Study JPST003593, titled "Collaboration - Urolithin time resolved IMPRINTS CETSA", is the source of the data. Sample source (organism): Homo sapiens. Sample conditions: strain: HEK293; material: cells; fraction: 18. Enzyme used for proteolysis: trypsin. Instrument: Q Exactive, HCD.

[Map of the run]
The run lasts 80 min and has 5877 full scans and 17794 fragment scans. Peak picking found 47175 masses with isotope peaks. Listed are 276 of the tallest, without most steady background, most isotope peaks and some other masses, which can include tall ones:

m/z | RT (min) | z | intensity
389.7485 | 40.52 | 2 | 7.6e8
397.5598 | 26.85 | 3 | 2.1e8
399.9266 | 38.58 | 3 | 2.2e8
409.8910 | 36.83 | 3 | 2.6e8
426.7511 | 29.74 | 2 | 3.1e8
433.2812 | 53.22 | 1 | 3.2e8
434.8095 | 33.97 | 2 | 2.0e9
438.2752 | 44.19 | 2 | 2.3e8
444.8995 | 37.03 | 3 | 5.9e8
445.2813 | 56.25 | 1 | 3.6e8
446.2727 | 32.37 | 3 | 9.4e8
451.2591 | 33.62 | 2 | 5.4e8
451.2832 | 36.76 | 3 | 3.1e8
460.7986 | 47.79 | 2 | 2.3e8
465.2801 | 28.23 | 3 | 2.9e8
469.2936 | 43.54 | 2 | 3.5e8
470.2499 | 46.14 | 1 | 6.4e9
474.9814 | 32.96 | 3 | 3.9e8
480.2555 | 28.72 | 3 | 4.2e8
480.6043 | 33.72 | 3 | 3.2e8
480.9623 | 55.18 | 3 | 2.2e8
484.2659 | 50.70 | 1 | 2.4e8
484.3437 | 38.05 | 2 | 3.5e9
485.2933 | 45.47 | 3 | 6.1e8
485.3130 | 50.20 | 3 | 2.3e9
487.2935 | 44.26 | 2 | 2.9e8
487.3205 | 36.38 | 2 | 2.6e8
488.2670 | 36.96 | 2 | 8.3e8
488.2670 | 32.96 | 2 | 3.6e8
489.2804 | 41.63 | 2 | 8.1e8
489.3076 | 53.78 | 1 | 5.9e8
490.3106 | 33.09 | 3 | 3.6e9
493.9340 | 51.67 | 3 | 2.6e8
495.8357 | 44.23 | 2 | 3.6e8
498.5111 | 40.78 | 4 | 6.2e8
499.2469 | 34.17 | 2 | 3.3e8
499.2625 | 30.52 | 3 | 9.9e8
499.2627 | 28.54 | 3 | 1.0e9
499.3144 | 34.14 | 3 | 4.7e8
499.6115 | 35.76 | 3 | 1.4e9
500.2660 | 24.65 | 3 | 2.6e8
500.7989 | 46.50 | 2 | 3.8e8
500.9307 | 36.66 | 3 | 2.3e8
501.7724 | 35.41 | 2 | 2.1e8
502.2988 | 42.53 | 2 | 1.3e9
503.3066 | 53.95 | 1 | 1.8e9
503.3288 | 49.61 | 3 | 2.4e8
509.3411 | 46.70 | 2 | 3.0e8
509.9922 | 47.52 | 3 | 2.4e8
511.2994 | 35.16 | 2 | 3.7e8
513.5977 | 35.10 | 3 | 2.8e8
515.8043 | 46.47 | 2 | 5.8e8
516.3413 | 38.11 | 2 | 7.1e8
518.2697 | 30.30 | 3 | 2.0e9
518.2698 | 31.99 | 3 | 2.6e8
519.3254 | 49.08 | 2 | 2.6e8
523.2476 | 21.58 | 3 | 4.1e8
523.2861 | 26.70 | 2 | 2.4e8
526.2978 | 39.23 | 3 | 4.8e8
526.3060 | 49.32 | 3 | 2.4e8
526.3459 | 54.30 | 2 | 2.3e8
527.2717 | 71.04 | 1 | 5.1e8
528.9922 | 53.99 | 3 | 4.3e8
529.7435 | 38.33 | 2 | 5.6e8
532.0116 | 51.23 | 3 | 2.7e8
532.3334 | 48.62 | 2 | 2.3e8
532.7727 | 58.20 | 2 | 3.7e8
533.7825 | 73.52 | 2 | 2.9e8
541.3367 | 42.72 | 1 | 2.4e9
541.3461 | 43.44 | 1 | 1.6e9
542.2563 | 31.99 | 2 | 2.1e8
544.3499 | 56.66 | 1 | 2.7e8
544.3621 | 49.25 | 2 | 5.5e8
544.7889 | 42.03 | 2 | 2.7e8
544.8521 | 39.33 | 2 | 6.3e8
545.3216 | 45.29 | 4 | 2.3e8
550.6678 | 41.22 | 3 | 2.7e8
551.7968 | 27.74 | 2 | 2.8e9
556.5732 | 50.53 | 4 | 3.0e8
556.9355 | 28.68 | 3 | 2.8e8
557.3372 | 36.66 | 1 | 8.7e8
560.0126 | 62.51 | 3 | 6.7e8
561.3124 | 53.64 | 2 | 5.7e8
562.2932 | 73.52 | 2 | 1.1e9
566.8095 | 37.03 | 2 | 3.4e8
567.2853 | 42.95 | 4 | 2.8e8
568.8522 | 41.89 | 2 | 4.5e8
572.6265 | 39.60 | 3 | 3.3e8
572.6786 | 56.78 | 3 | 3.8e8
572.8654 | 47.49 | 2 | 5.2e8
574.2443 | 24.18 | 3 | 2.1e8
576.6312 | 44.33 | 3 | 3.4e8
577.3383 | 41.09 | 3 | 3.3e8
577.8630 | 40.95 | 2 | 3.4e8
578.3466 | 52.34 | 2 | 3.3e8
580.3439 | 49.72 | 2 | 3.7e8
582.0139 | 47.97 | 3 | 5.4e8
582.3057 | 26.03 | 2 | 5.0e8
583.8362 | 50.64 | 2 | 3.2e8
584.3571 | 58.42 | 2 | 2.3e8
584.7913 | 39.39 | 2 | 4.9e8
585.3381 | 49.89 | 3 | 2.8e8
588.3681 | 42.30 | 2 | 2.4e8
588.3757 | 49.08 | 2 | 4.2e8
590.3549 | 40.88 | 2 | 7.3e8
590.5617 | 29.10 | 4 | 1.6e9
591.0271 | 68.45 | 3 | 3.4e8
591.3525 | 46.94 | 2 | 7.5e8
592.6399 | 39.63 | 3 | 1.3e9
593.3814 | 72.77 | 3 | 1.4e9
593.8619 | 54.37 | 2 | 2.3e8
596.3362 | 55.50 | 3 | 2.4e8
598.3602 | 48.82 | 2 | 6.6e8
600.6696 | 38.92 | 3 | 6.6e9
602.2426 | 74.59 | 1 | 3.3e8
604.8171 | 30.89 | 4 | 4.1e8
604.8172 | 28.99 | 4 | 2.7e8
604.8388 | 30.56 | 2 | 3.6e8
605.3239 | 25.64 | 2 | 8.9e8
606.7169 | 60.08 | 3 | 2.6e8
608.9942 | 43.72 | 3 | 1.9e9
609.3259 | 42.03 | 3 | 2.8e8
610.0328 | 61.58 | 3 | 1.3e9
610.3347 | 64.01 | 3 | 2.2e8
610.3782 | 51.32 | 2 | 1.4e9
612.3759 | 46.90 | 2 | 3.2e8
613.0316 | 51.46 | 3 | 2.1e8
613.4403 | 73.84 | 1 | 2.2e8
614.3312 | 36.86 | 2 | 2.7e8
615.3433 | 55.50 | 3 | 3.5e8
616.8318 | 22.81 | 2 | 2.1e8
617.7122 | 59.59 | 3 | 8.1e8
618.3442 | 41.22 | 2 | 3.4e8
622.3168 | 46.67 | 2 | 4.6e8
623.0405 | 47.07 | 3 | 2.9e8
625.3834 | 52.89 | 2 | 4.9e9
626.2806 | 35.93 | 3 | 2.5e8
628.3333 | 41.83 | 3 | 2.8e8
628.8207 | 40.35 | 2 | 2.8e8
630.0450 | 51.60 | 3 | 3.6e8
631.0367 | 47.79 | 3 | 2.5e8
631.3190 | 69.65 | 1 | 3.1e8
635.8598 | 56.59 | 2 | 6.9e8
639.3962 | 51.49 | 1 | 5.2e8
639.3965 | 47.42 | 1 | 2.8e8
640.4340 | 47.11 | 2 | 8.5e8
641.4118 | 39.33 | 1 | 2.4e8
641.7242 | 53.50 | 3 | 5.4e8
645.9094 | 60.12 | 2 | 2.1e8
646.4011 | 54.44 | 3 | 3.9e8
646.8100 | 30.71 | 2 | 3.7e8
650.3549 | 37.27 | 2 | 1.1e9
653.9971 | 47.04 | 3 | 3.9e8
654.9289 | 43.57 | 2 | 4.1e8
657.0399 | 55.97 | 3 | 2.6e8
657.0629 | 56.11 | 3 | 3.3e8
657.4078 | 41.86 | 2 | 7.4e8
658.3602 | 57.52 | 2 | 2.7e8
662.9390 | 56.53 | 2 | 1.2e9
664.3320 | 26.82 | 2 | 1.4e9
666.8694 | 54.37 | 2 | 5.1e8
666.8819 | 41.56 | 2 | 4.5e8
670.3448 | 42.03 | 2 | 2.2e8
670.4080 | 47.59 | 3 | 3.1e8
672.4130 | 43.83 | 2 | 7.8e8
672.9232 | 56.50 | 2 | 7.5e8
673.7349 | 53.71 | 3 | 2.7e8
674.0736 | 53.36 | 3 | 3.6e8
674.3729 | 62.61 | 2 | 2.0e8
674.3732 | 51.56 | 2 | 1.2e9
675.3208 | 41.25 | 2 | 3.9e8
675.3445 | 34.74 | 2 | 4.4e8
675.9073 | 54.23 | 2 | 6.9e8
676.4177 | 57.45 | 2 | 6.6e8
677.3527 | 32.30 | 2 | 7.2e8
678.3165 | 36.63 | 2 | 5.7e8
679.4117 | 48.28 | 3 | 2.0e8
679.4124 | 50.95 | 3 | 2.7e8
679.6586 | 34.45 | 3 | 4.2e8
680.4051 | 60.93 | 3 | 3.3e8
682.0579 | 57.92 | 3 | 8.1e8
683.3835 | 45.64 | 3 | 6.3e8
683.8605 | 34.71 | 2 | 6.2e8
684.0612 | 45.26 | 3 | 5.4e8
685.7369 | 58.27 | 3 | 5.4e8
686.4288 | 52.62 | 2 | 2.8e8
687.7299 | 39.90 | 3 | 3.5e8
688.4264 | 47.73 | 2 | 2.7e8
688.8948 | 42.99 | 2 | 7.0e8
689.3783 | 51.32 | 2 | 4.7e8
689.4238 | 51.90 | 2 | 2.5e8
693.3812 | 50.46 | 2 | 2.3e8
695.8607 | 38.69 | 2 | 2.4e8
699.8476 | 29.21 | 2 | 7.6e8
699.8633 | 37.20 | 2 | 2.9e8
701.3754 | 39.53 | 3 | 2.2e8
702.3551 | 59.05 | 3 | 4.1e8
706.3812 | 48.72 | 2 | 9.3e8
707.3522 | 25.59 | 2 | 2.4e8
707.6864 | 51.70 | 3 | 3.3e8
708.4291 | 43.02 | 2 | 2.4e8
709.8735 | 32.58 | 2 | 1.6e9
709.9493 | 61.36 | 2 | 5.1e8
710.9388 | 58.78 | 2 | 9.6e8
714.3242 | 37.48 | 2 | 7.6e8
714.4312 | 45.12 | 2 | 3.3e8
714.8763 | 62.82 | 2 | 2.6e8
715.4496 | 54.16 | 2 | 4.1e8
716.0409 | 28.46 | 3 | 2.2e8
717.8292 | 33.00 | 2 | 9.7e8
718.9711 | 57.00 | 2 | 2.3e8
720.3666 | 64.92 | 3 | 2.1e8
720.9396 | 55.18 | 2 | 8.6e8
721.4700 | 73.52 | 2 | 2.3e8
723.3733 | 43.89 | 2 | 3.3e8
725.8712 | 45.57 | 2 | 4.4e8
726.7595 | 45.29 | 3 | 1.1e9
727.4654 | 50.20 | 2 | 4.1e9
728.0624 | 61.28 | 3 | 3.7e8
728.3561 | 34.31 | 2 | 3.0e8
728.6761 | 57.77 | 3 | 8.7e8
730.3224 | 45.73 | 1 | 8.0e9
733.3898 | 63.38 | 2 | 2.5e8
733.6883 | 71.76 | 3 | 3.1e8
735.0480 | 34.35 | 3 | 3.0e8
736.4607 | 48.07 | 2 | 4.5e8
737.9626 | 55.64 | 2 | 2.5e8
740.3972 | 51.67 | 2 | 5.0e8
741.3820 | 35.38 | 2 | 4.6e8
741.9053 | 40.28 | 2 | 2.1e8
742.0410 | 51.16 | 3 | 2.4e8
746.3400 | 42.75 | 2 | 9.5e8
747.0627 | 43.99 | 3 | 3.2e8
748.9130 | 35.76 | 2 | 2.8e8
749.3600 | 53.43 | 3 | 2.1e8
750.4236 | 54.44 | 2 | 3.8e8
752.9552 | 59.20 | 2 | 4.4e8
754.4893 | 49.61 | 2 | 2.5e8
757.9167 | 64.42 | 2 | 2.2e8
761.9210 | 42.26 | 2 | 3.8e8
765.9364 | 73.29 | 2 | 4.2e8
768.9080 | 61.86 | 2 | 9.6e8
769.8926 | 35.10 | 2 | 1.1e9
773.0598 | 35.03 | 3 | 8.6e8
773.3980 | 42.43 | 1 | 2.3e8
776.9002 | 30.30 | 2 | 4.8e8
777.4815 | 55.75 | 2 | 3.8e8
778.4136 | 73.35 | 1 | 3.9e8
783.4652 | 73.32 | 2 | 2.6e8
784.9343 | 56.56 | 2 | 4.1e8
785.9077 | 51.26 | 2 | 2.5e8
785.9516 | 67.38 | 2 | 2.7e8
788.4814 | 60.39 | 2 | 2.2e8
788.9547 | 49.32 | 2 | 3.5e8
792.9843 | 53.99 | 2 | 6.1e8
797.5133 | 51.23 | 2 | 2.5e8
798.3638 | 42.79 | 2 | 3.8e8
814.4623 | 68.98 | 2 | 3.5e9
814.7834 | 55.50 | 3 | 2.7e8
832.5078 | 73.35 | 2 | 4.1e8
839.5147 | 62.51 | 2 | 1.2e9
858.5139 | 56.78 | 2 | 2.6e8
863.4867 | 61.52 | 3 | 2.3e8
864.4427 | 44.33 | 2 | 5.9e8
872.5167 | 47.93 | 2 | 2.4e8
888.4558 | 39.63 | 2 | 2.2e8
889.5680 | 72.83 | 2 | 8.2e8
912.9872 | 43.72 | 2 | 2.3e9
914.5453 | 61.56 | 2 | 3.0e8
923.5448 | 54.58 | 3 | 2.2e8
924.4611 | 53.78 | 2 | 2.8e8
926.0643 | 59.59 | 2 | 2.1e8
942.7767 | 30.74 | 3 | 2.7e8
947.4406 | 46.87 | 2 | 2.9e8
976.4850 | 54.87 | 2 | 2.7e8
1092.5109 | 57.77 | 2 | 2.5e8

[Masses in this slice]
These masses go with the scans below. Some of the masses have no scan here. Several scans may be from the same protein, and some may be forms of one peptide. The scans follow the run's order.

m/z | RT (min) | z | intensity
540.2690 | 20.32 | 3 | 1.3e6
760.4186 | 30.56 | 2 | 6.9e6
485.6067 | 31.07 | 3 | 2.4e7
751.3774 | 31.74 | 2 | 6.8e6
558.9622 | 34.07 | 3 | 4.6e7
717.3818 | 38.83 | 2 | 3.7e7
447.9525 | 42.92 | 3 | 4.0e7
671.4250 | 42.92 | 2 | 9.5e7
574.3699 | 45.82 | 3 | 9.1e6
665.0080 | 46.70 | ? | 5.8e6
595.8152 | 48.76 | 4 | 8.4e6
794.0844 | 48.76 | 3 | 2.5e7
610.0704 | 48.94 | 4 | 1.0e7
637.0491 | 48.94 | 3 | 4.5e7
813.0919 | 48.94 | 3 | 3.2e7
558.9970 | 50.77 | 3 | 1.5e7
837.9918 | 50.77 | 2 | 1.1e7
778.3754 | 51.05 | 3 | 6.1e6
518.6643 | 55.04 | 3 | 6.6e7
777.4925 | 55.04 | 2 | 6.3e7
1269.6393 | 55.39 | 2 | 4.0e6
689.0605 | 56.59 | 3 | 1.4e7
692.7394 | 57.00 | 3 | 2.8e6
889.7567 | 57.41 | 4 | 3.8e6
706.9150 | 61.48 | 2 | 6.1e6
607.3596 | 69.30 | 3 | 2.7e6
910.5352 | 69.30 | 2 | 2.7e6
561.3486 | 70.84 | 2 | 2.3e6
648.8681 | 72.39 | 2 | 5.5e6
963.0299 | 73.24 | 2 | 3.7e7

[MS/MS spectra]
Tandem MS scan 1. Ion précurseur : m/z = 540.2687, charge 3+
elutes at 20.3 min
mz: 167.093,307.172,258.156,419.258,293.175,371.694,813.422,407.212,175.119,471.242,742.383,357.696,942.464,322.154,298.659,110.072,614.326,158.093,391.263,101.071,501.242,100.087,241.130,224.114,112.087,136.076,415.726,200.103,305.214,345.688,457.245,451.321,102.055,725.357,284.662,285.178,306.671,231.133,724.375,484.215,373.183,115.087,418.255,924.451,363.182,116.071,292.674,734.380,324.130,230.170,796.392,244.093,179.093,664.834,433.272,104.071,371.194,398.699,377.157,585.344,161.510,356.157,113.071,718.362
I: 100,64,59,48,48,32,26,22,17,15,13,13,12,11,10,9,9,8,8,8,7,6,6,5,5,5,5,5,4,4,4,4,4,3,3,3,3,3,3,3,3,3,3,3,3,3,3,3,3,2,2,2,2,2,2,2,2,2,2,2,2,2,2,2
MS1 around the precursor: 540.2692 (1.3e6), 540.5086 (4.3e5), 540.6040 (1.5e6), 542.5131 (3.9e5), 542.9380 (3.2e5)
Candidate sequences:
1. (tmtpro)-NH(cam)EAQIQDM(ox)R - fairly high, 90%
Protein: Myosin-10 (MYH10, P35580)
Fragment matches:
- 175.119: y1
- 322.154: y2
- 419.258: b1
- 307.172: b2++
- 742.383: b3
- 371.694: b3++
- 813.422: b4
- 407.212: b4++
- 471.242: b5++
- 158.093: y1-NH3
- 258.156: y2-CH4SO
- 373.183: y3-CH4SO
- 501.242: y4-CH4SO
- 614.326: y5-CH4SO
- 942.464: y8-CH4SO
- 298.659: b2-NH3++
- 724.375: b3-H2O
- 725.357: b3-NH3
- 363.182: b3-NH3++
- 796.392: b4-NH3
- 398.699: b4-NH3++
- 924.451: b5-NH3
- 391.263: a1
- 585.344: a2
- 200.103: internal AQ
- 244.093: internal QD
- 324.130: internal H(cam)E
- 101.071: immonium Q
- 102.055: immonium E
- 110.072: immonium H
- 112.087: immonium R-NH3
- 305.214: cleaved tag

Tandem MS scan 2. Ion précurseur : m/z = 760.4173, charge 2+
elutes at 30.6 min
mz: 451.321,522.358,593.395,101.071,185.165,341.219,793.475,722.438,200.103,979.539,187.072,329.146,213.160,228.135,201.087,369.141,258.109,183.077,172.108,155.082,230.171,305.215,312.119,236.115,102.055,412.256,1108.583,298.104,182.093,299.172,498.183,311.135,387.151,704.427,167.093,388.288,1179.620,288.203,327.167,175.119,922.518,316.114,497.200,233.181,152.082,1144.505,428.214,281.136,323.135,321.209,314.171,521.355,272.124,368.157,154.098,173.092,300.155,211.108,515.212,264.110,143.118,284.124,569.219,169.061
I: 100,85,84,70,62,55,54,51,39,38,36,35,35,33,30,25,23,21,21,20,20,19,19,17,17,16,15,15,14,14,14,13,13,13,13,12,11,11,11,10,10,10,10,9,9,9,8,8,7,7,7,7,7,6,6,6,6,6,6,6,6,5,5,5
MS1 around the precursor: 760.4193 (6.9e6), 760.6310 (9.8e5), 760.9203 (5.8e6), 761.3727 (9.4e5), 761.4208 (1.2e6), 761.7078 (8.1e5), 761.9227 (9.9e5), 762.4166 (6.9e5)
Candidate sequences: no reliable match

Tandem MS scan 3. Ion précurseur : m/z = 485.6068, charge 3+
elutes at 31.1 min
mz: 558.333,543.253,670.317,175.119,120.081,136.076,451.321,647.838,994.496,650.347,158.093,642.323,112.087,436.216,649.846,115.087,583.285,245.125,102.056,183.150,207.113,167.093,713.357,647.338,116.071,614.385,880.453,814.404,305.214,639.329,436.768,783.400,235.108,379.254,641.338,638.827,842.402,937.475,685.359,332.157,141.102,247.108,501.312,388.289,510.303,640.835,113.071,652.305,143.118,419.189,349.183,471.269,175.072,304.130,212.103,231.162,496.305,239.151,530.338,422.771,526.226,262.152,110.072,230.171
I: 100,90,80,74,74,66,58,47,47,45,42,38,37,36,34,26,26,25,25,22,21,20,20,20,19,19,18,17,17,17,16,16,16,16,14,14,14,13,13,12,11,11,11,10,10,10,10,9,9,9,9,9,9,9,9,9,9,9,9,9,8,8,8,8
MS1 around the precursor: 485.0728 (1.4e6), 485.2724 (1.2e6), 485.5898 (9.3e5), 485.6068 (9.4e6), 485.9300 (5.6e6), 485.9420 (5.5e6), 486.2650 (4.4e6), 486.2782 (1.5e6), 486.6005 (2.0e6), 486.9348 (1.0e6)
Candidate sequences:
1. (tmtpro)-RGGPISFSSSR - high, 99%
Protein: Myosin-10 (MYH10, P35580)
Fragment matches:
- 175.119: y1
- 262.152: y2
- 349.183: y3
- 436.216: y4
- 583.285: y5
- 670.317: y6
- 783.400: y7
- 880.453: y8
- 937.475: y9
- 994.496: y10
- 231.162: b1++
- 436.768: b6++
- 510.303: b7++
- 158.093: y1-NH3
- 245.125: y2-NH3
- 332.157: y3-NH3
- 419.189: y4-NH3
- 652.305: y6-H2O
- 501.312: b2-NH3
- 558.333: b3-NH3
- 175.072: internal SS
- 207.113: internal SF-CO
- 212.103: internal GGP
- 235.108: internal SF
- 112.087: immonium R-NH3
- 120.081: immonium F
- 305.214: cleaved tag

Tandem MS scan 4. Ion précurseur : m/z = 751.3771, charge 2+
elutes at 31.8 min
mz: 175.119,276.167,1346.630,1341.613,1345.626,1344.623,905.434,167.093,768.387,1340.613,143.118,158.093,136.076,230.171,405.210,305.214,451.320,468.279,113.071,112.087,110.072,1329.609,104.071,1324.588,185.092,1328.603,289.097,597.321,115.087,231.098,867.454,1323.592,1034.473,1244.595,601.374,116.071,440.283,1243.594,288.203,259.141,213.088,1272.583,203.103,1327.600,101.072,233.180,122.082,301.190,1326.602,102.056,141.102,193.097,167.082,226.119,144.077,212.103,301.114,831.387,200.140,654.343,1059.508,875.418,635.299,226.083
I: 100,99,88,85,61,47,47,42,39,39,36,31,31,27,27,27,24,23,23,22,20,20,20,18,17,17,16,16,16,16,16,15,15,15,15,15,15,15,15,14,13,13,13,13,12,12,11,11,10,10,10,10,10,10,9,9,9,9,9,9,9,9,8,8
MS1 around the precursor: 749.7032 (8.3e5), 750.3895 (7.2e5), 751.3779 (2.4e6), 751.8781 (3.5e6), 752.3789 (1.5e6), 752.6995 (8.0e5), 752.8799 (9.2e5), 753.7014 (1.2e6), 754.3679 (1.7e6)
Candidate sequences:
1. (tmtpro)-YEGNVTEETR - high, 99%
Protein: Probable ATP-dependent RNA helicase DHX37 (DHX37, Q8IY37)
Fragment matches:
- 175.119: y1
- 276.167: y2
- 405.210: y3
- 635.299: y5
- 905.434: y8
- 1034.473: y9
- 468.279: b1
- 597.321: b2
- 654.343: b3
- 768.387: b4
- 867.454: b5
- 158.093: y1-NH3
- 259.141: y2-NH3
- 831.387: y7-NH3
- 440.283: a1
- 301.114: internal EGN
- 102.056: immonium E
- 112.087: immonium R-NH3
- 136.076: immonium Y
- 305.214: cleaved tag

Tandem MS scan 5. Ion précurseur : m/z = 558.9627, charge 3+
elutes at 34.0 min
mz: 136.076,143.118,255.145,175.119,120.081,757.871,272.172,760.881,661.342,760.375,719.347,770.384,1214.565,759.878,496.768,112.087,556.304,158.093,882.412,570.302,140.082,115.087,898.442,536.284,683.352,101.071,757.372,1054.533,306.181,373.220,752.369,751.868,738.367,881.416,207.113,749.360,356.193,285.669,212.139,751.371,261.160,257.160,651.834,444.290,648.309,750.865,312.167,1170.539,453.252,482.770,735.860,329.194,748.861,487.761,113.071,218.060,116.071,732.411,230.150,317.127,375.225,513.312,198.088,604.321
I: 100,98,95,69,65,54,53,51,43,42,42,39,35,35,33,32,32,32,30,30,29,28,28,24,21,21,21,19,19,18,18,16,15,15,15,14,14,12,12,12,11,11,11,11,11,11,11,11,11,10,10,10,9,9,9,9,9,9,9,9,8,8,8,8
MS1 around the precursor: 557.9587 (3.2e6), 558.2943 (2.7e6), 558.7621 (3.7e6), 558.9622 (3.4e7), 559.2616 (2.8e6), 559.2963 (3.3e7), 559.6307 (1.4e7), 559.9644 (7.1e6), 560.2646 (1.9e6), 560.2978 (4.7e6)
Candidate sequences:
1. (tmtpro)-RC(cam)GVQSFYTPR - high, 99%
Protein: Centromere protein V (CENPV, Q7Z7K6)
Fragment matches:
- 175.119: y1
- 272.172: y2
- 373.220: y3
- 536.284: y4
- 683.352: y5
- 770.384: y6
- 898.442: y7
- 1054.533: y9
- 1214.565: y10
- 453.252: b5++
- 496.768: b6++
- 570.302: b7++
- 651.834: b8++
- 158.093: y1-NH3
- 255.145: y2-NH3
- 356.193: y3-NH3
- 752.369: y6-H2O
- 881.416: y7-NH3
- 604.321: b2-NH3
- 661.342: b3-NH3
- 487.761: b6-H2O++
- 218.060: internal C(cam)G
- 317.127: internal C(cam)GV
- 101.071: immonium Q
- 112.087: immonium R-NH3
- 120.081: immonium F
- 136.076: immonium Y

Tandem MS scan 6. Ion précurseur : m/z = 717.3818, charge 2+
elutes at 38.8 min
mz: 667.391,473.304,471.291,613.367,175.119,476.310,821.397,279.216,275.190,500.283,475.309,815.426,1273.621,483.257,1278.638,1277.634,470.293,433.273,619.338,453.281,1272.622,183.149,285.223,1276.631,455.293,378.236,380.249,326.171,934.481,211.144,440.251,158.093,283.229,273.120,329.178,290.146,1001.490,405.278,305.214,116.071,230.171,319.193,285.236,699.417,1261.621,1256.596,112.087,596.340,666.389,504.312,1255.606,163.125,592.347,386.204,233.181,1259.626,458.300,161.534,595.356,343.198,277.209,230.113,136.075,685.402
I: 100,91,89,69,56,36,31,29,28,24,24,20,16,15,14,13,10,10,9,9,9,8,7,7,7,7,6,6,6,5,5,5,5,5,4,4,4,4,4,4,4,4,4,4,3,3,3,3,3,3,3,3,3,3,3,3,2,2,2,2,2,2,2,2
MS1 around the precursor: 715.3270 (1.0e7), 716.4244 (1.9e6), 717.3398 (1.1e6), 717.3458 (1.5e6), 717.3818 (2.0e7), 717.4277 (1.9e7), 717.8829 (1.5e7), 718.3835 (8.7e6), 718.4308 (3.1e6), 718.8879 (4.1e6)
Candidate sequences:
1. (tmtpro)-QADSDIPLDR - high, 99%
Protein: Large ribosomal subunit protein mL62 (MRPL58, Q14197)
Fragment matches:
- 175.119: y1
- 290.146: y2
- 500.283: y4
- 613.367: y5
- 815.426: y7
- 1001.490: y9
- 433.273: b1
- 504.312: b2
- 619.338: b3
- 821.397: b5
- 934.481: b6
- 158.093: y1-NH3
- 273.120: y2-NH3
- 386.204: y3-NH3
- 483.257: y4-NH3
- 595.356: y5-H2O
- 596.340: y5-NH3
- 405.278: a1
- 326.171: internal DIP
- 112.087: immonium R-NH3
- 305.214: cleaved tag

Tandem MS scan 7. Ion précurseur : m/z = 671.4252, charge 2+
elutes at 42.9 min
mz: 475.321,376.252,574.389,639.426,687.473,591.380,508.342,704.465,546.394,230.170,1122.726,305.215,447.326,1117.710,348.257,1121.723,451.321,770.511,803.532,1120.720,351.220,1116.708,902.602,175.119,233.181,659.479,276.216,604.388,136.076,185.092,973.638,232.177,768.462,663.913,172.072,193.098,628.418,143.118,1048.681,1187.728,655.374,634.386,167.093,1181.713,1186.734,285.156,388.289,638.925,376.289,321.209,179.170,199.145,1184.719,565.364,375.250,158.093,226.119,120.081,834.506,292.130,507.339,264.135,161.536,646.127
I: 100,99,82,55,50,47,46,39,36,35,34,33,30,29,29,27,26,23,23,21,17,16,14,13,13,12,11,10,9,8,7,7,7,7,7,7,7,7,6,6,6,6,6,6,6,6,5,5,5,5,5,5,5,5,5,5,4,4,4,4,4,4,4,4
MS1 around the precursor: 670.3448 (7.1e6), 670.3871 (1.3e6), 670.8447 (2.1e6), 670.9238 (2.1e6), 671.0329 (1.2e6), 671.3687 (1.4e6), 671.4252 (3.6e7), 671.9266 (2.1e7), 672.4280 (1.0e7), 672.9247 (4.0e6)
Candidate sequences:
1. (tmtpro)-AVVLM(ox)GK(tmtpro) - high, 99%
Protein: Large ribosomal subunit protein uL10 (RPLP0, P05388)
Fragment matches:
- 451.321: y1
- 508.342: y2
- 655.374: y3
- 768.462: y4
- 376.252: b1
- 475.321: b2
- 574.389: b3
- 687.473: b4
- 834.506: b5
- 591.380: y3-CH4SO
- 704.465: y4-CH4SO
- 803.532: y5-CH4SO
- 902.602: y6-CH4SO
- 770.511: b5-CH4SO
- 348.257: a1
- 447.326: a2
- 546.394: a3
- 659.479: a4
- 639.426: p-CH4SO++
- 199.145: internal VV
- 305.215: cleaved tag

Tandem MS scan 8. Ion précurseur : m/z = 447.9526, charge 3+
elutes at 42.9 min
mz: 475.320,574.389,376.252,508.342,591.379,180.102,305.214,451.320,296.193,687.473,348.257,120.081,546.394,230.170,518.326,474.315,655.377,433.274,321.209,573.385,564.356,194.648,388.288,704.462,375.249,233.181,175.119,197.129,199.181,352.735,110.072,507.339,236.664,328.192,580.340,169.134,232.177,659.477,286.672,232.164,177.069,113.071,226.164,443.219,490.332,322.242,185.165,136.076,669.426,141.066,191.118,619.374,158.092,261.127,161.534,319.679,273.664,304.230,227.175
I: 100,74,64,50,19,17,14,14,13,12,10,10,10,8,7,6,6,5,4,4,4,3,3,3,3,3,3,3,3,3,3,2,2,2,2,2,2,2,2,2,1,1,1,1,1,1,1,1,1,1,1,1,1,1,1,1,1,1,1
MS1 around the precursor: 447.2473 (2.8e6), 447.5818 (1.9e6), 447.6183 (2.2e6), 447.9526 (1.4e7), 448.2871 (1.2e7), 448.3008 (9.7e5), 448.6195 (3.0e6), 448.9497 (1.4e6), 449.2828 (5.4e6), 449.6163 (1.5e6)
The same neutral mass as scan 7, in a different charge state and at about the same time. Shared peaks include that scan's b1, b2, b3, b4, y1, y2 and y3.
Candidate sequences:
1. (tmtpro)-AVVLM(ox)GK(tmtpro) - high, 99%
Protein: Large ribosomal subunit protein uL10 (RPLP0, P05388)
Fragment matches:
- 451.320: y1
- 226.164: y1++
- 508.342: y2
- 655.377: y3
- 328.192: y3++
- 376.252: b1
- 475.320: b2
- 574.389: b3
- 687.473: b4
- 490.332: y2-H2O
- 591.379: y3-CH4SO
- 296.193: y3-CH4SO++
- 319.679: y3-NH3++
- 704.462: y4-CH4SO
- 348.257: a1
- 546.394: a3
- 659.477: a4
- 261.127: internal LM(ox)
- 305.214: cleaved tag

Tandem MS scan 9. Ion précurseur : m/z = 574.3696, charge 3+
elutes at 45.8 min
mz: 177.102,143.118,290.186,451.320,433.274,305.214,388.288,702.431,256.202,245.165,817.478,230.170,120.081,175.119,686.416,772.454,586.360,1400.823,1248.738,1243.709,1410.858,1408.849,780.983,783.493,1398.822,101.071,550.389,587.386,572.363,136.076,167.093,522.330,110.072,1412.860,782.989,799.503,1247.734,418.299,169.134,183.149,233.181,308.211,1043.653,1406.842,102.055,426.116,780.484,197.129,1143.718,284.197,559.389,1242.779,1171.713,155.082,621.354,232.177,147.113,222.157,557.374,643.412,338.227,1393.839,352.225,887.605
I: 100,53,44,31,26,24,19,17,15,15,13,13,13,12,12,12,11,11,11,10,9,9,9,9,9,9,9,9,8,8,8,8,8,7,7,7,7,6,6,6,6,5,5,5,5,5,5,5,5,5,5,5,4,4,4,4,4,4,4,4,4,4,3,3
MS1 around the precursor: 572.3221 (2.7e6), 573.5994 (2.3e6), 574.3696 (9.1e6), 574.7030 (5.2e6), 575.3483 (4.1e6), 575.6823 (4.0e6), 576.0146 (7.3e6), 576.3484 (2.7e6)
Candidate sequences:
1. (tmtpro)-IREIVQQVK(tmtpro) - fairly high, 90%
Protein: Insulin-like growth factor 2 mRNA-binding protein 2 (IGF2BP2, Q9Y6M1)
Fragment matches:
- 451.320: y1
- 550.389: y2
- 418.299: b1
- 352.225: b3++
- 1043.653: b6
- 522.330: b6++
- 1171.713: b7
- 586.360: b7++
- 557.374: b2-NH3
- 686.416: b3-NH3
- 799.503: b4-NH3
- 1143.718: a7
- 101.071: immonium Q
- 102.055: immonium E
- 305.214: cleaved tag

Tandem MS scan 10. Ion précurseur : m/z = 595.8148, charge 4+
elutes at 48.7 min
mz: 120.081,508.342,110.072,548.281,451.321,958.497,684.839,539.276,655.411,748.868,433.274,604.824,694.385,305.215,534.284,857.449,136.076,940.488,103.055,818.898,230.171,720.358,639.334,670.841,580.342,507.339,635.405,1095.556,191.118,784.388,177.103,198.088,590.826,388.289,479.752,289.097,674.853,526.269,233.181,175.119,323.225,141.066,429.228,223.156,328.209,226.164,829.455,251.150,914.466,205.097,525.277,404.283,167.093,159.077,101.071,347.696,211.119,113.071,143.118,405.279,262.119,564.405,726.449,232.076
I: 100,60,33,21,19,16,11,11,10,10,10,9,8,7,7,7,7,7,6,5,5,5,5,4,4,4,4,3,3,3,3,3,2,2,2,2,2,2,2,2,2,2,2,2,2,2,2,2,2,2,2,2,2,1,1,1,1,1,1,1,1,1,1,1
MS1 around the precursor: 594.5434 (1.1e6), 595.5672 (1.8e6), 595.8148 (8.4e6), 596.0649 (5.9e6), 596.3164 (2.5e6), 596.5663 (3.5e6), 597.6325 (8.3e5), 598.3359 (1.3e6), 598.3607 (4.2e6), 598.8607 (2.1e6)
Candidate sequences:
1. (tmtpro)-QFNYTHIC(cam)AGASAFGK(tmtpro) - high, 99%
Protein: Electron transfer flavoprotein subunit alpha, mitochondrial (ETFA, P13804)
Fragment matches:
- 451.321: y1
- 226.164: y1++
- 508.342: y2
- 655.411: y3
- 328.209: y3++
- 726.449: y4
- 433.274: b1
- 580.342: b2
- 694.385: b3
- 857.449: b4
- 958.497: b5
- 1095.556: b6
- 548.281: b6++
- 604.824: b7++
- 684.839: b8++
- 720.358: b9++
- 748.868: b10++
- 784.388: b11++
- 940.488: b5-H2O
- 539.276: b6-H2O++
- 818.898: b12-H2O++
- 405.279: a1
- 829.455: a4
- 141.066: internal AS-H2O
- 159.077: internal AS
- 177.103: internal FG-CO
- 205.097: internal FG
- 223.156: internal HI-CO
- 232.076: internal C(cam)A
- 251.150: internal HI
- 262.119: internal FN
- 289.097: internal C(cam)AG
- 101.071: immonium Q
- 110.072: immonium H
- 120.081: immonium F
- 136.076: immonium Y
- 305.215: cleaved tag

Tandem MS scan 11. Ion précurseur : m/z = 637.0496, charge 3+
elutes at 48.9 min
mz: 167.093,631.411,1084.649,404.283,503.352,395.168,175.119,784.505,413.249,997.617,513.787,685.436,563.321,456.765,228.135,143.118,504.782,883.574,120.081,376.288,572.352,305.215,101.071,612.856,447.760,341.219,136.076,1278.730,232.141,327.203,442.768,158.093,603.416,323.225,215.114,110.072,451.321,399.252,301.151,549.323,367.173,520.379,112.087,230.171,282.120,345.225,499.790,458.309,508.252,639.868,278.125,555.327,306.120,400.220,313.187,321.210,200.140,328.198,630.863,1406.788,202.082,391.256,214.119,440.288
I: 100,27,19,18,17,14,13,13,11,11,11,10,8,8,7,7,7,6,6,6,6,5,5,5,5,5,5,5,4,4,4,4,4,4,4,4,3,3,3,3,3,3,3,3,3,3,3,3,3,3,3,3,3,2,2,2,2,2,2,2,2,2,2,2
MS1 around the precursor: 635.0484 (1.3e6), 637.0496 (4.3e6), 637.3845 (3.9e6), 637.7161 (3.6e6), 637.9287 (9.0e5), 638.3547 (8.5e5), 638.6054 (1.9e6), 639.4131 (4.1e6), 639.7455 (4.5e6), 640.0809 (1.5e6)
Candidate sequences:
1. (tmtpro)-VVQH(cam)SNVVINLIGR - fairly high, 90%
Protein: NADH dehydrogenase [ubiquinone] 1 alpha subcomplex subunit 9, mitochondrial (NDUFA9, Q16795)
Fragment matches:
- 175.119: y1
- 232.141: y2
- 345.225: y3
- 458.309: y4
- 572.352: y5
- 685.436: y6
- 784.505: y7
- 883.574: y8
- 997.617: y9
- 1084.649: y10
- 1278.730: y11
- 639.868: y11++
- 1406.788: y12
- 404.283: b1
- 503.352: b2
- 631.411: b3
- 413.249: b4++
- 456.765: b5++
- 513.787: b6++
- 563.321: b7++
- 612.856: b8++
- 158.093: y1-NH3
- 215.114: y2-NH3
- 328.198: y3-NH3
- 555.327: y5-NH3
- 630.863: y11-H2O++
- 447.760: b5-H2O++
- 504.782: b6-H2O++
- 376.288: a1
- 603.416: a3
- 200.140: internal VQ-CO
- 202.082: internal SN
- 214.119: internal NV
- 228.135: internal VQ
- 282.120: internal H(cam)S
- 301.151: internal SNV
- 313.187: internal NVV
- 327.203: internal VIN
- 341.219: internal INL
- 400.220: internal SNVV
- 440.288: internal VINL
- 101.071: immonium Q
- 110.072: immonium H
- 112.087: immonium R-NH3
- 305.215: cleaved tag

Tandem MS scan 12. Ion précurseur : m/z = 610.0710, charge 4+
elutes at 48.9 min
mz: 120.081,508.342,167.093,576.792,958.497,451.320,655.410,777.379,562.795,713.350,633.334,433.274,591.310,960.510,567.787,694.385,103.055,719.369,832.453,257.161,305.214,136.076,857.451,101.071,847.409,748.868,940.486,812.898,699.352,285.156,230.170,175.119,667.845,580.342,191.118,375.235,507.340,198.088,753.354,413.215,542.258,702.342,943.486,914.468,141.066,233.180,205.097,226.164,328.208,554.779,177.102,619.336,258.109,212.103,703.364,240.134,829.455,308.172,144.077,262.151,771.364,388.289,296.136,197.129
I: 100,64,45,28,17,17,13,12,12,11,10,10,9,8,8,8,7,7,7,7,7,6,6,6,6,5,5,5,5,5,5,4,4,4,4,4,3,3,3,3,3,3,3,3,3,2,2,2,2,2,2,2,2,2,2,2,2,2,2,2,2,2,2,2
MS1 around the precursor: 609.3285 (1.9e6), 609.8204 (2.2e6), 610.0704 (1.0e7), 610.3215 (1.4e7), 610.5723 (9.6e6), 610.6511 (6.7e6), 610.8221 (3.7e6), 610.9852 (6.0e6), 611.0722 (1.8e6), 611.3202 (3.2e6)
Relative to scan 10, this peptide measures about 57.02 Da heavier. Shared peaks include scan 10's b3, b4, b5, y1, y1++, y2, y3 and y3++. Shifted by that mass, divided by the ion's charge: scan 10's b6++ to 576.792, b7++ to 633.334, b8++ to 713.350, b9++ to 748.868, b10++ to 777.379.
Candidate sequences:
1. (tmtpro)-QFNYTH(cam)IC(cam)AGASAFGK(tmtpro) - fairly high, 90%
Protein: Electron transfer flavoprotein subunit alpha, mitochondrial (ETFA, P13804)
Fragment matches:
- 451.320: y1
- 226.164: y1++
- 508.342: y2
- 655.410: y3
- 328.208: y3++
- 433.274: b1
- 580.342: b2
- 694.385: b3
- 857.451: b4
- 958.497: b5
- 576.792: b6++
- 633.334: b7++
- 713.350: b8++
- 748.868: b9++
- 777.379: b10++
- 812.898: b11++
- 940.486: b5-H2O
- 567.787: b6-H2O++
- 847.409: b12-H2O++
- 829.455: a4
- 177.102: internal FG-CO
- 205.097: internal FG
- 296.136: internal TH(cam)
- 308.172: internal H(cam)I
- 101.071: immonium Q
- 120.081: immonium F
- 136.076: immonium Y
- 305.214: cleaved tag

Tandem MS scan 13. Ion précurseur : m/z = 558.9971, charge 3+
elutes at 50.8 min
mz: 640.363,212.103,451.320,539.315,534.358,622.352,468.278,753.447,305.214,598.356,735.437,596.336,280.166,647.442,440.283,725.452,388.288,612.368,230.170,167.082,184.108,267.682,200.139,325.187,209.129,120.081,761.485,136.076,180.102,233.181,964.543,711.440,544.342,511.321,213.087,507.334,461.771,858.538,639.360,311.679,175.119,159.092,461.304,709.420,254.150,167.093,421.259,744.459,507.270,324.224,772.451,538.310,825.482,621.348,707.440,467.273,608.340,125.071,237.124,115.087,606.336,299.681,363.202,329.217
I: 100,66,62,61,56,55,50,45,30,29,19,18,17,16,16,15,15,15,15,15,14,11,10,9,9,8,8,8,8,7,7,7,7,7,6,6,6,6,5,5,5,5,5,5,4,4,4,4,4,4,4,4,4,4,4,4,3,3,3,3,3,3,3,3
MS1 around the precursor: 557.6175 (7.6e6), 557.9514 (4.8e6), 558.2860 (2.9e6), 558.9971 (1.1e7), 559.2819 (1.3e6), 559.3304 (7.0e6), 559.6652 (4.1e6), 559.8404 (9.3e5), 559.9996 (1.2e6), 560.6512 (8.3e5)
Candidate sequences:
1. (tmtpro)-YATLPNIM(ox)K(tmtpro) - high, 99%
Protein: Electron transfer flavoprotein subunit beta (ETFB, P38117)
Fragment matches:
- 451.320: y1
- 598.356: y2
- 299.681: y2++
- 711.440: y3
- 825.482: y4
- 461.771: y5++
- 468.278: b1
- 539.315: b2
- 640.363: b3
- 753.447: b4
- 964.543: b6
- 534.358: y2-CH4SO
- 267.682: y2-CH4SO++
- 647.442: y3-CH4SO
- 761.485: y4-CH4SO
- 858.538: y5-CH4SO
- 622.352: b3-H2O
- 735.437: b4-H2O
- 440.283: a1
- 511.321: a2
- 612.368: a3
- 725.452: a4
- 184.108: internal PN-CO
- 212.103: internal PN
- 325.187: internal LPN
- 136.076: immonium Y
- 305.214: cleaved tag

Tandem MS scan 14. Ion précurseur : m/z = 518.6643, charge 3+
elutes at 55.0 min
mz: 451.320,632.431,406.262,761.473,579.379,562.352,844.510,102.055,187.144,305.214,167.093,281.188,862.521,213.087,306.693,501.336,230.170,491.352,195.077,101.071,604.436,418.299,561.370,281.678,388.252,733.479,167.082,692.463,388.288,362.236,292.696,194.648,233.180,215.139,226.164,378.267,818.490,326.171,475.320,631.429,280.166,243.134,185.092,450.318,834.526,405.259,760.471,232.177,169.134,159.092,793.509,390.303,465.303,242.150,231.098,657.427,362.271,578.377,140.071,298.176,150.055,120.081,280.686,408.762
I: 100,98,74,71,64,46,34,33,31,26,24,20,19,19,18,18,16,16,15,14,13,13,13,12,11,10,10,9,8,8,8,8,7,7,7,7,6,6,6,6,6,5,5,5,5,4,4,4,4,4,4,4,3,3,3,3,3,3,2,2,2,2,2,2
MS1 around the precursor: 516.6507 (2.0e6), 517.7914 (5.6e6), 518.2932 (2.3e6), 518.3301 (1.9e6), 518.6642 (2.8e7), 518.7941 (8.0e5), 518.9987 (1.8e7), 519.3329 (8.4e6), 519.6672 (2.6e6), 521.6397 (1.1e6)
Candidate sequences:
1. (tmtpro)-TLLETLQK(tmtpro) - high, 99%
Protein: Prenylcysteine oxidase 1 (PCYOX1, Q9UHG3)
Fragment matches:
- 451.320: y1
- 226.164: y1++
- 579.379: y2
- 692.463: y3
- 793.509: y4
- 406.262: b1
- 632.431: b3
- 761.473: b4
- 862.521: b5
- 561.370: y2-H2O
- 562.352: y2-NH3
- 281.678: y2-NH3++
- 388.252: y4-H2O++
- 501.336: b2-H2O
- 844.510: b5-H2O
- 378.267: a1
- 491.352: a2
- 604.436: a3
- 733.479: a4
- 834.526: a5
- 187.144: internal TL-CO
- 213.087: internal ET-H2O
- 215.139: internal TL
- 231.098: internal ET
- 242.150: internal LQ
- 243.134: internal LE
- 101.071: immonium Q
- 102.055: immonium E
- 305.214: cleaved tag

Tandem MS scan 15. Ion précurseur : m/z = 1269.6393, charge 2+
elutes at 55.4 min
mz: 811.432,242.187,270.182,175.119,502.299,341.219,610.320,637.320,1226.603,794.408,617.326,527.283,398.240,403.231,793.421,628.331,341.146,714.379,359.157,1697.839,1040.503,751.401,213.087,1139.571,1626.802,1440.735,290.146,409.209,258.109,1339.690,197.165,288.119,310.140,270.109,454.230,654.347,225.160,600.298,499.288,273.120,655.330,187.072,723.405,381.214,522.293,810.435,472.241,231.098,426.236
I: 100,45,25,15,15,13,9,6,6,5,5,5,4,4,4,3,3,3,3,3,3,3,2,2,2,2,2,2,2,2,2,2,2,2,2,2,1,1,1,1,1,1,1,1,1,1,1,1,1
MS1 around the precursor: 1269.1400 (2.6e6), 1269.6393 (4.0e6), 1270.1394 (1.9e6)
Candidate sequences: unidentified

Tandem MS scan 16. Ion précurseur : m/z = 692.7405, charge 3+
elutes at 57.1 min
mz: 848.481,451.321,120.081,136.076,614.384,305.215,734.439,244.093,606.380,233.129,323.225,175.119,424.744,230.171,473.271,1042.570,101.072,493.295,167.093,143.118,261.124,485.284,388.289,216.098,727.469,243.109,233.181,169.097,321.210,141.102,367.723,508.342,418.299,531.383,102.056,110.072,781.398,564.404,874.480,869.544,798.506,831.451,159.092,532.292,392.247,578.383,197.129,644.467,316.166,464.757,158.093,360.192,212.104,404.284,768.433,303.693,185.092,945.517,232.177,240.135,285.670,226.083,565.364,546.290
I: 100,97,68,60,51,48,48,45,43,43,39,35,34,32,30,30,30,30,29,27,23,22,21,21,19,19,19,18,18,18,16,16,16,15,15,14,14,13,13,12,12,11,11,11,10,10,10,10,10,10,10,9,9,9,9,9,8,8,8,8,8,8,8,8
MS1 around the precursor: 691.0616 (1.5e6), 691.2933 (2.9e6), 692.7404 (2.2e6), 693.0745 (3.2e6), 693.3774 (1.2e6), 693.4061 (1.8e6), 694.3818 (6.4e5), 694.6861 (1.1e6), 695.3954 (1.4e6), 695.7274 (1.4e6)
Candidate sequences:
1. (tmtpro)-STIQNPYVAALYK(tmtpro) - high, 99%
Protein: Phospholipid phosphatase 3 (PLPP3, O14495)
Fragment matches:
- 451.321: y1
- 614.384: y2
- 727.469: y3
- 798.506: y4
- 869.544: y5
- 392.247: b1
- 493.295: b2
- 606.380: b3
- 734.439: b4
- 848.481: b5
- 831.451: b5-NH3
- 578.383: a3
- 360.192: internal PYV
- 101.072: immonium Q
- 136.076: immonium Y
- 305.215: cleaved tag

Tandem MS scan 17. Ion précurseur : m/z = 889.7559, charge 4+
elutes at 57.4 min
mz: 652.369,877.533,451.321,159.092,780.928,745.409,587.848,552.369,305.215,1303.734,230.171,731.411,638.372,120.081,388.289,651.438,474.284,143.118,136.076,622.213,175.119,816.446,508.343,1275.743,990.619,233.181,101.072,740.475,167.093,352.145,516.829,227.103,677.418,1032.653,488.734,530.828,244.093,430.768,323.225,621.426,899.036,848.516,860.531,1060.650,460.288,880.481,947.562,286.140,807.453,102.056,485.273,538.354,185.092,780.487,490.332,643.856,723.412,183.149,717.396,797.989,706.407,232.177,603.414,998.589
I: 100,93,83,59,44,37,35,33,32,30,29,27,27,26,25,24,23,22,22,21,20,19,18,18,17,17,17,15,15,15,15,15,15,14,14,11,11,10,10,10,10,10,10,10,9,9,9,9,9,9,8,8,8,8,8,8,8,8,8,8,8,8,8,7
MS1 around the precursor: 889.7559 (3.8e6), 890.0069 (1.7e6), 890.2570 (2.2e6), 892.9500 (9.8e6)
Candidate sequences:
1. (tmtpro)-RSALQSINEWAAQTTDGK(tmtpro)LPEVTK(tmtpro) - high, 99%
Protein: Serpin H1 (SERPINH1, P50454)
Fragment matches:
- 451.321: y1
- 552.369: y2
- 651.438: y3
- 780.487: y4
- 877.533: y5
- 990.619: y6
- 740.475: y8++
- 797.989: y9++
- 848.516: y10++
- 899.036: y11++
- 998.589: y13++
- 860.531: b5
- 430.768: b5++
- 947.562: b6
- 474.284: b6++
- 1060.650: b7
- 530.828: b7++
- 587.848: b8++
- 1303.734: b9
- 652.369: b9++
- 745.409: b10++
- 780.928: b11++
- 816.446: b12++
- 880.481: b13++
- 643.856: b9-NH3++
- 1032.653: a7
- 1275.743: a9
- 227.103: internal PE
- 244.093: internal NE
- 490.332: internal GK(tmtpro)
- 603.414: internal GK(tmtpro)L
- 706.407: internal TDGK(tmtpro)
- 101.072: immonium Q
- 102.056: immonium E
- 159.092: immonium W
- 305.215: cleaved tag

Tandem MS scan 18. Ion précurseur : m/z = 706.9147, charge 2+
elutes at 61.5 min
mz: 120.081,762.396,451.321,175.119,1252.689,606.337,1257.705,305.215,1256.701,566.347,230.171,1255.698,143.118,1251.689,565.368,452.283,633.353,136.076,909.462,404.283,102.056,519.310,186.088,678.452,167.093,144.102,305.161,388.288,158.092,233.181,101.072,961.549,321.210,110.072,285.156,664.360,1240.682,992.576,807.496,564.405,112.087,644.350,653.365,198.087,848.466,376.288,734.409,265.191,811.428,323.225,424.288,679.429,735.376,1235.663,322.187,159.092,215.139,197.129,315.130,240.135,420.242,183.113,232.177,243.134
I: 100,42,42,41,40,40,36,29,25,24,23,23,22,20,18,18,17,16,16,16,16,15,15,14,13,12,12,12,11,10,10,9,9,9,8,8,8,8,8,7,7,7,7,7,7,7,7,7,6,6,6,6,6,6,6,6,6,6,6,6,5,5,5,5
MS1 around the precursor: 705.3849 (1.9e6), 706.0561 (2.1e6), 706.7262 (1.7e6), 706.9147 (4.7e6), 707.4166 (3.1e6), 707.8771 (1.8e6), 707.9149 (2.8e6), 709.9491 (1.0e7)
Candidate sequences:
1. (tmtpro)-FLLEGQVFR - high, 99%
Protein: Probable ATP-dependent RNA helicase DHX37 (DHX37, Q8IY37)
Fragment matches:
- 175.119: y1
- 322.187: y2
- 606.337: y5
- 735.376: y6
- 848.466: y7
- 961.549: y8
- 452.283: b1
- 565.368: b2
- 678.452: b3
- 807.496: b4
- 992.576: b6
- 158.092: y1-NH3
- 305.161: y2-NH3
- 424.288: a1
- 285.156: internal GQV
- 315.130: internal EGQ
- 101.072: immonium Q
- 102.056: immonium E
- 112.087: immonium R-NH3
- 120.081: immonium F
- 305.215: cleaved tag

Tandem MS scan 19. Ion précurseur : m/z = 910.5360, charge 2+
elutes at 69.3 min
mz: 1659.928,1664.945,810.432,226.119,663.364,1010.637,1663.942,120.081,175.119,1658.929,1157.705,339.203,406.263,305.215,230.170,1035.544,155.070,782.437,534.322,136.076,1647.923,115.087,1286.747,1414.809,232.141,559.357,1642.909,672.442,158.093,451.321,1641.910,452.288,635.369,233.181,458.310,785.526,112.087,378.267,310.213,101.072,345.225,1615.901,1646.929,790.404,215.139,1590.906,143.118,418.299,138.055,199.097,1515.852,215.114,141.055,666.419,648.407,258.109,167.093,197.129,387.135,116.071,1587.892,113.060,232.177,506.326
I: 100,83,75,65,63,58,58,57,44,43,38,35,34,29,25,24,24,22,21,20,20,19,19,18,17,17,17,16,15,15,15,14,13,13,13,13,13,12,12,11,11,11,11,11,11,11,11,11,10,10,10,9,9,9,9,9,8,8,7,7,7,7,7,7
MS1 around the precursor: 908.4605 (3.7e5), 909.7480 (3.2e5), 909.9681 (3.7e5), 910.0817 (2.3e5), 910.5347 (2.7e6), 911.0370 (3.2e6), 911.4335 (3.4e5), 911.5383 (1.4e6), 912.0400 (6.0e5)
Candidate sequences:
1. (tmtpro)-TQEFPQILTLIGR - high, 99%
Protein: Endoplasmic reticulum aminopeptidase 1 (ERAP1, Q9NZ08)
Fragment matches:
- 175.119: y1
- 232.141: y2
- 345.225: y3
- 458.310: y4
- 559.357: y5
- 672.442: y6
- 785.526: y7
- 1010.637: y9
- 1157.705: y10
- 1286.747: y11
- 1414.809: y12
- 406.263: b1
- 534.322: b2
- 663.364: b3
- 810.432: b4
- 1035.544: b6
- 158.093: y1-NH3
- 215.114: y2-NH3
- 378.267: a1
- 506.326: a2
- 635.369: a3
- 782.437: a4
- 197.129: internal LT-H2O
- 215.139: internal LT
- 226.119: internal PQ
- 258.109: internal QE
- 339.203: internal PQI
- 452.288: internal PQIL
- 666.419: internal PQILTL
- 101.072: immonium Q
- 112.087: immonium R-NH3
- 120.081: immonium F
- 305.215: cleaved tag

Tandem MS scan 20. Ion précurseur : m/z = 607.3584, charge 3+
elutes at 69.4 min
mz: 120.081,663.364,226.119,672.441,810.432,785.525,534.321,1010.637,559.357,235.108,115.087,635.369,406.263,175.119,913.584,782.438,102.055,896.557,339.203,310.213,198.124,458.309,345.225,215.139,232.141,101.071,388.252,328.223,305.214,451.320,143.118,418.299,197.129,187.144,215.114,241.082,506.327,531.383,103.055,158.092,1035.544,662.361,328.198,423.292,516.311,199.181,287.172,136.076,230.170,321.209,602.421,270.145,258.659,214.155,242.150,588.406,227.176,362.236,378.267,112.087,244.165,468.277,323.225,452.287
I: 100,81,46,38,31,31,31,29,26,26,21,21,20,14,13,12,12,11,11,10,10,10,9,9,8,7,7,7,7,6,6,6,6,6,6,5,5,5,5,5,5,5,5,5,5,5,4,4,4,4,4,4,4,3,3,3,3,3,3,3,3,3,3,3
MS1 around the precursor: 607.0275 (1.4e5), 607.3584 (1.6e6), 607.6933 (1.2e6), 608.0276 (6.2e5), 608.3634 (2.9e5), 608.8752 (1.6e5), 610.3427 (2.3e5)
The same neutral mass as scan 19, at another charge and at about the same time. The peaks in common include that scan's y1, y2, y3, y4, y5, y6, y7 and y9.
Candidate sequences:
1. (tmtpro)-TQEFPQILTLIGR - high, 99%
Protein: Endoplasmic reticulum aminopeptidase 1 (ERAP1, Q9NZ08)
Fragment matches:
- 175.119: y1
- 232.141: y2
- 345.225: y3
- 458.309: y4
- 559.357: y5
- 672.441: y6
- 785.525: y7
- 913.584: y8
- 1010.637: y9
- 406.263: b1
- 534.321: b2
- 663.364: b3
- 810.432: b4
- 1035.544: b6
- 158.092: y1-NH3
- 215.114: y2-NH3
- 328.198: y3-NH3
- 896.557: y8-NH3
- 516.311: b2-H2O
- 378.267: a1
- 506.327: a2
- 635.369: a3
- 782.438: a4
- 187.144: internal LT-CO
- 197.129: internal LT-H2O
- 198.124: internal PQ-CO
- 199.181: internal IL-CO
- 214.155: internal QI-CO
- 215.139: internal LT
- 226.119: internal PQ
- 227.176: internal IL
- 242.150: internal QI
- 310.213: internal ILT-H2O
- 328.223: internal ILT
- 339.203: internal PQI
- 452.287: internal PQIL
- 101.071: immonium Q
- 102.055: immonium E
- 112.087: immonium R-NH3
- 120.081: immonium F
- 305.214: cleaved tag

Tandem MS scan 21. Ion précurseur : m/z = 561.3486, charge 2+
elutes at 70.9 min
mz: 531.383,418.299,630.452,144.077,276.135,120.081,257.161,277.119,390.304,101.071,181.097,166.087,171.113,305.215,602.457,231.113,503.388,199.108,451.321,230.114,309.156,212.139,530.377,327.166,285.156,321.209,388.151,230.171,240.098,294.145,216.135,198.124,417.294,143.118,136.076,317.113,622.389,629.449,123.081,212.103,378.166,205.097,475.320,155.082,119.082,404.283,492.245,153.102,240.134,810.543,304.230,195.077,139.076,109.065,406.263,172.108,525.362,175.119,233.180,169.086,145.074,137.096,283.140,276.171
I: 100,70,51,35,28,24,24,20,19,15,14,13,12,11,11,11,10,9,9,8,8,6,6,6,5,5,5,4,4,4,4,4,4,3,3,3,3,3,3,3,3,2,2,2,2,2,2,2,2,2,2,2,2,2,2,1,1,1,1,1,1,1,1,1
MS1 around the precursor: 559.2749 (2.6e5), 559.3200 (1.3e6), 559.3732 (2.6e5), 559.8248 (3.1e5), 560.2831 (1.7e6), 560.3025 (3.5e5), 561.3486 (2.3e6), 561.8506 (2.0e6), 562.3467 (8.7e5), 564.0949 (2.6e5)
Candidate sequences:
1. (tmtpro)-ILVPTQF - low, 45%
2. (tmtpro)-LLVPTQF - low, 45%
Leucine and isoleucine cannot be told apart here.
Protein: Insulin-like growth factor 2 mRNA-binding protein 2 (IGF2BP2, Q9Y6M1) (or a close relative)
Fragment matches for the first candidate:
- 166.087: y1
- 294.145: y2
- 492.245: y4
- 418.299: b1
- 531.383: b2
- 630.452: b3
- 276.135: y2-H2O
- 277.119: y2-NH3
- 378.166: y3-NH3
- 810.543: b5-H2O
- 390.304: a1
- 503.388: a2
- 602.457: a3
- 171.113: internal PT-CO
- 181.097: internal PT-H2O
- 199.108: internal PT
- 212.103: internal TQ-H2O
- 230.114: internal TQ
- 309.156: internal PTQ-H2O
- 327.166: internal PTQ
- 101.071: immonium Q
- 120.081: immonium F
- 305.215: cleaved tag

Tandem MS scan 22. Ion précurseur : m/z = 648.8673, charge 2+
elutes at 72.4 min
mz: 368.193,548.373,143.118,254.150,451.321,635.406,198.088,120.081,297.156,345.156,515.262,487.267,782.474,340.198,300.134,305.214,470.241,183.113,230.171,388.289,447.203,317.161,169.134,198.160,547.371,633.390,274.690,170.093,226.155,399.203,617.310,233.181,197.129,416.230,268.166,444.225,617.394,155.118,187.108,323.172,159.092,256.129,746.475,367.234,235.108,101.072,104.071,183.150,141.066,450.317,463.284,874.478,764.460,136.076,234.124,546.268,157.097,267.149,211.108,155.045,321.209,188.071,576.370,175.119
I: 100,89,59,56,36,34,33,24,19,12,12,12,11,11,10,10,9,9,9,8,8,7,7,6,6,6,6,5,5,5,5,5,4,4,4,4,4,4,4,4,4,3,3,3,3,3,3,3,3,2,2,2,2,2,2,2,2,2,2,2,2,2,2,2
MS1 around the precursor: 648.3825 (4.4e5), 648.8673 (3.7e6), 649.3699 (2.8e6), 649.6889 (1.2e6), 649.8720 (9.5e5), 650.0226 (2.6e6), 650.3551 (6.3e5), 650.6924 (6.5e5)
Candidate sequences: unknown

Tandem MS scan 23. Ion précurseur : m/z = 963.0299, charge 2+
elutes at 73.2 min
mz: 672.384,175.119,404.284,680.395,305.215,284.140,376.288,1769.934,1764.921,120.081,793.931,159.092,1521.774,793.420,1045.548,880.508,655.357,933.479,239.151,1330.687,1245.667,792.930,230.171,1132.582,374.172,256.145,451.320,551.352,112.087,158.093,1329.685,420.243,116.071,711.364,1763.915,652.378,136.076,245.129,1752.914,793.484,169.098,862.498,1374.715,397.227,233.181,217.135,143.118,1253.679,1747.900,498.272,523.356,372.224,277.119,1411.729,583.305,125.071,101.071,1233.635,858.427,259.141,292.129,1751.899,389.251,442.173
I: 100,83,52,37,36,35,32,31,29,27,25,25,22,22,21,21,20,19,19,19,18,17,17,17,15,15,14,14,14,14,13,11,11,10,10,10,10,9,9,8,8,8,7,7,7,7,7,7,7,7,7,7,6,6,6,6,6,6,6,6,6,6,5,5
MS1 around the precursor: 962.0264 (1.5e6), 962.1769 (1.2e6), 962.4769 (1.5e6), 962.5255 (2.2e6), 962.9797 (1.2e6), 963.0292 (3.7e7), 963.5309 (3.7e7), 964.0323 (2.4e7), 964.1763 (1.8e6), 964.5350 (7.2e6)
Candidate sequences:
1. (tmtpro)-VFEISPFEPWITR - high, 99%
Protein: NADH dehydrogenase [ubiquinone] 1 alpha subcomplex subunit 9, mitochondrial (NDUFA9, Q16795)
Fragment matches:
- 175.119: y1
- 389.251: y3
- 672.384: y5
- 1045.548: y8
- 1132.582: y9
- 1245.667: y10
- 1374.715: y11
- 1521.774: y12
- 404.284: b1
- 551.352: b2
- 680.395: b3
- 793.484: b4
- 880.508: b5
- 1253.679: b8
- 158.093: y1-NH3
- 259.141: y2-NH3
- 372.224: y3-NH3
- 655.357: y5-NH3
- 862.498: b5-H2O
- 376.288: a1
- 523.356: a2
- 217.135: internal PF-CO
- 245.129: internal PF
- 256.145: internal PW-CO
- 277.119: internal FE
- 284.140: internal PW
- 374.172: internal PFE
- 397.227: internal PWI
- 498.272: internal PWIT
- 112.087: immonium R-NH3
- 120.081: immonium F
- 159.092: immonium W
- 305.215: cleaved tag

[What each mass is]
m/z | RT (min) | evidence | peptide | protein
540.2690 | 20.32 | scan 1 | (tmtpro)-NH(cam)EAQIQDM(ox)R | MYH10
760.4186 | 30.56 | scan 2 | unlabelled | -
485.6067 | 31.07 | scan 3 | (tmtpro)-RGGPISFSSSR | MYH10
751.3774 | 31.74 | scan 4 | (tmtpro)-YEGNVTEETR | DHX37
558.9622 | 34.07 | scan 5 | (tmtpro)-RC(cam)GVQSFYTPR | CENPV
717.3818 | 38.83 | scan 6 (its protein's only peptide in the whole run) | (tmtpro)-QADSDIPLDR | MRPL58 (rests on one peptide)
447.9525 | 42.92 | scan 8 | (tmtpro)-AVVLM(ox)GK(tmtpro) | RPLP0
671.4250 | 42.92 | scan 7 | (tmtpro)-AVVLM(ox)GK(tmtpro) | RPLP0
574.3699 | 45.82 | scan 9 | (tmtpro)-IREIVQQVK(tmtpro) | IGF2BP2
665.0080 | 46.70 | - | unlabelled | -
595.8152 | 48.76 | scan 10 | (tmtpro)-QFNYTHIC(cam)AGASAFGK(tmtpro) | ETFA
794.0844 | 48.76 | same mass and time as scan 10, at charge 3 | (tmtpro)-QFNYTHIC(cam)AGASAFGK(tmtpro) | ETFA
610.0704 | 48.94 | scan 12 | (tmtpro)-QFNYTH(cam)IC(cam)AGASAFGK(tmtpro) | ETFA
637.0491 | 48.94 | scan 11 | (tmtpro)-VVQH(cam)SNVVINLIGR | NDUFA9
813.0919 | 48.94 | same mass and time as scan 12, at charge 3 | (tmtpro)-QFNYTH(cam)IC(cam)AGASAFGK(tmtpro) | ETFA
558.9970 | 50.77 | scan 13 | (tmtpro)-YATLPNIM(ox)K(tmtpro) | ETFB
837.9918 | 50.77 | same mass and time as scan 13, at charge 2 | (tmtpro)-YATLPNIM(ox)K(tmtpro) | ETFB
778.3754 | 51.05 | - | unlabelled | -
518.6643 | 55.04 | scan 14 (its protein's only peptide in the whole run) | (tmtpro)-TLLETLQK(tmtpro) | PCYOX1 (rests on one peptide)
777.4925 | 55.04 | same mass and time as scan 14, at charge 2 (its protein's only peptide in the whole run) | (tmtpro)-TLLETLQK(tmtpro) | PCYOX1 (rests on one peptide)
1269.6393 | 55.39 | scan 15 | unlabelled | -
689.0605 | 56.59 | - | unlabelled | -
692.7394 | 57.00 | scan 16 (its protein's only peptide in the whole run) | (tmtpro)-STIQNPYVAALYK(tmtpro) | PLPP3 (rests on one peptide)
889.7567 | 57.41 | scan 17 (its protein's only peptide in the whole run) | (tmtpro)-RSALQSINEWAAQTTDGK(tmtpro)LPEVTK(tmtpro) | SERPINH1 (rests on one peptide)
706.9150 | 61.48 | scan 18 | (tmtpro)-FLLEGQVFR | DHX37
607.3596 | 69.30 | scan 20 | (tmtpro)-TQEFPQILTLIGR | ERAP1
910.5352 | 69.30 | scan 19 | (tmtpro)-TQEFPQILTLIGR | ERAP1
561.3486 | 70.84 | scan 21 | (tmtpro)-ILVPTQF (I or L uncertain) | IGF2BP2 (or a close relative)
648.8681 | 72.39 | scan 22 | unlabelled | -
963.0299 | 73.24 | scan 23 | (tmtpro)-VFEISPFEPWITR | NDUFA9

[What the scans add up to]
- Scans 1 and 3: 2 peptides of Myosin-10 (MYH10, P35580). These scans cover residues 1189-1198 and 1930-1940 of its 1976 residues.
- Scans 4 and 18: 2 peptides of Probable ATP-dependent RNA helicase DHX37 (DHX37, Q8IY37). These scans cover residues 335-344 and 1067-1075 of its 1157 residues.
- Scans 9 and 21: 2 peptides of Insulin-like growth factor 2 mRNA-binding protein 2 (IGF2BP2, Q9Y6M1). These scans cover residues 198-204 and 575-583 of its 599 residues. 1 of the peptides could also come from a close relative.
- Scans 11 and 23: 2 peptides of NADH dehydrogenase [ubiquinone] 1 alpha subcomplex subunit 9, mitochondrial (NDUFA9, Q16795). These scans cover residues 119-132 and 304-316 of its 377 residues.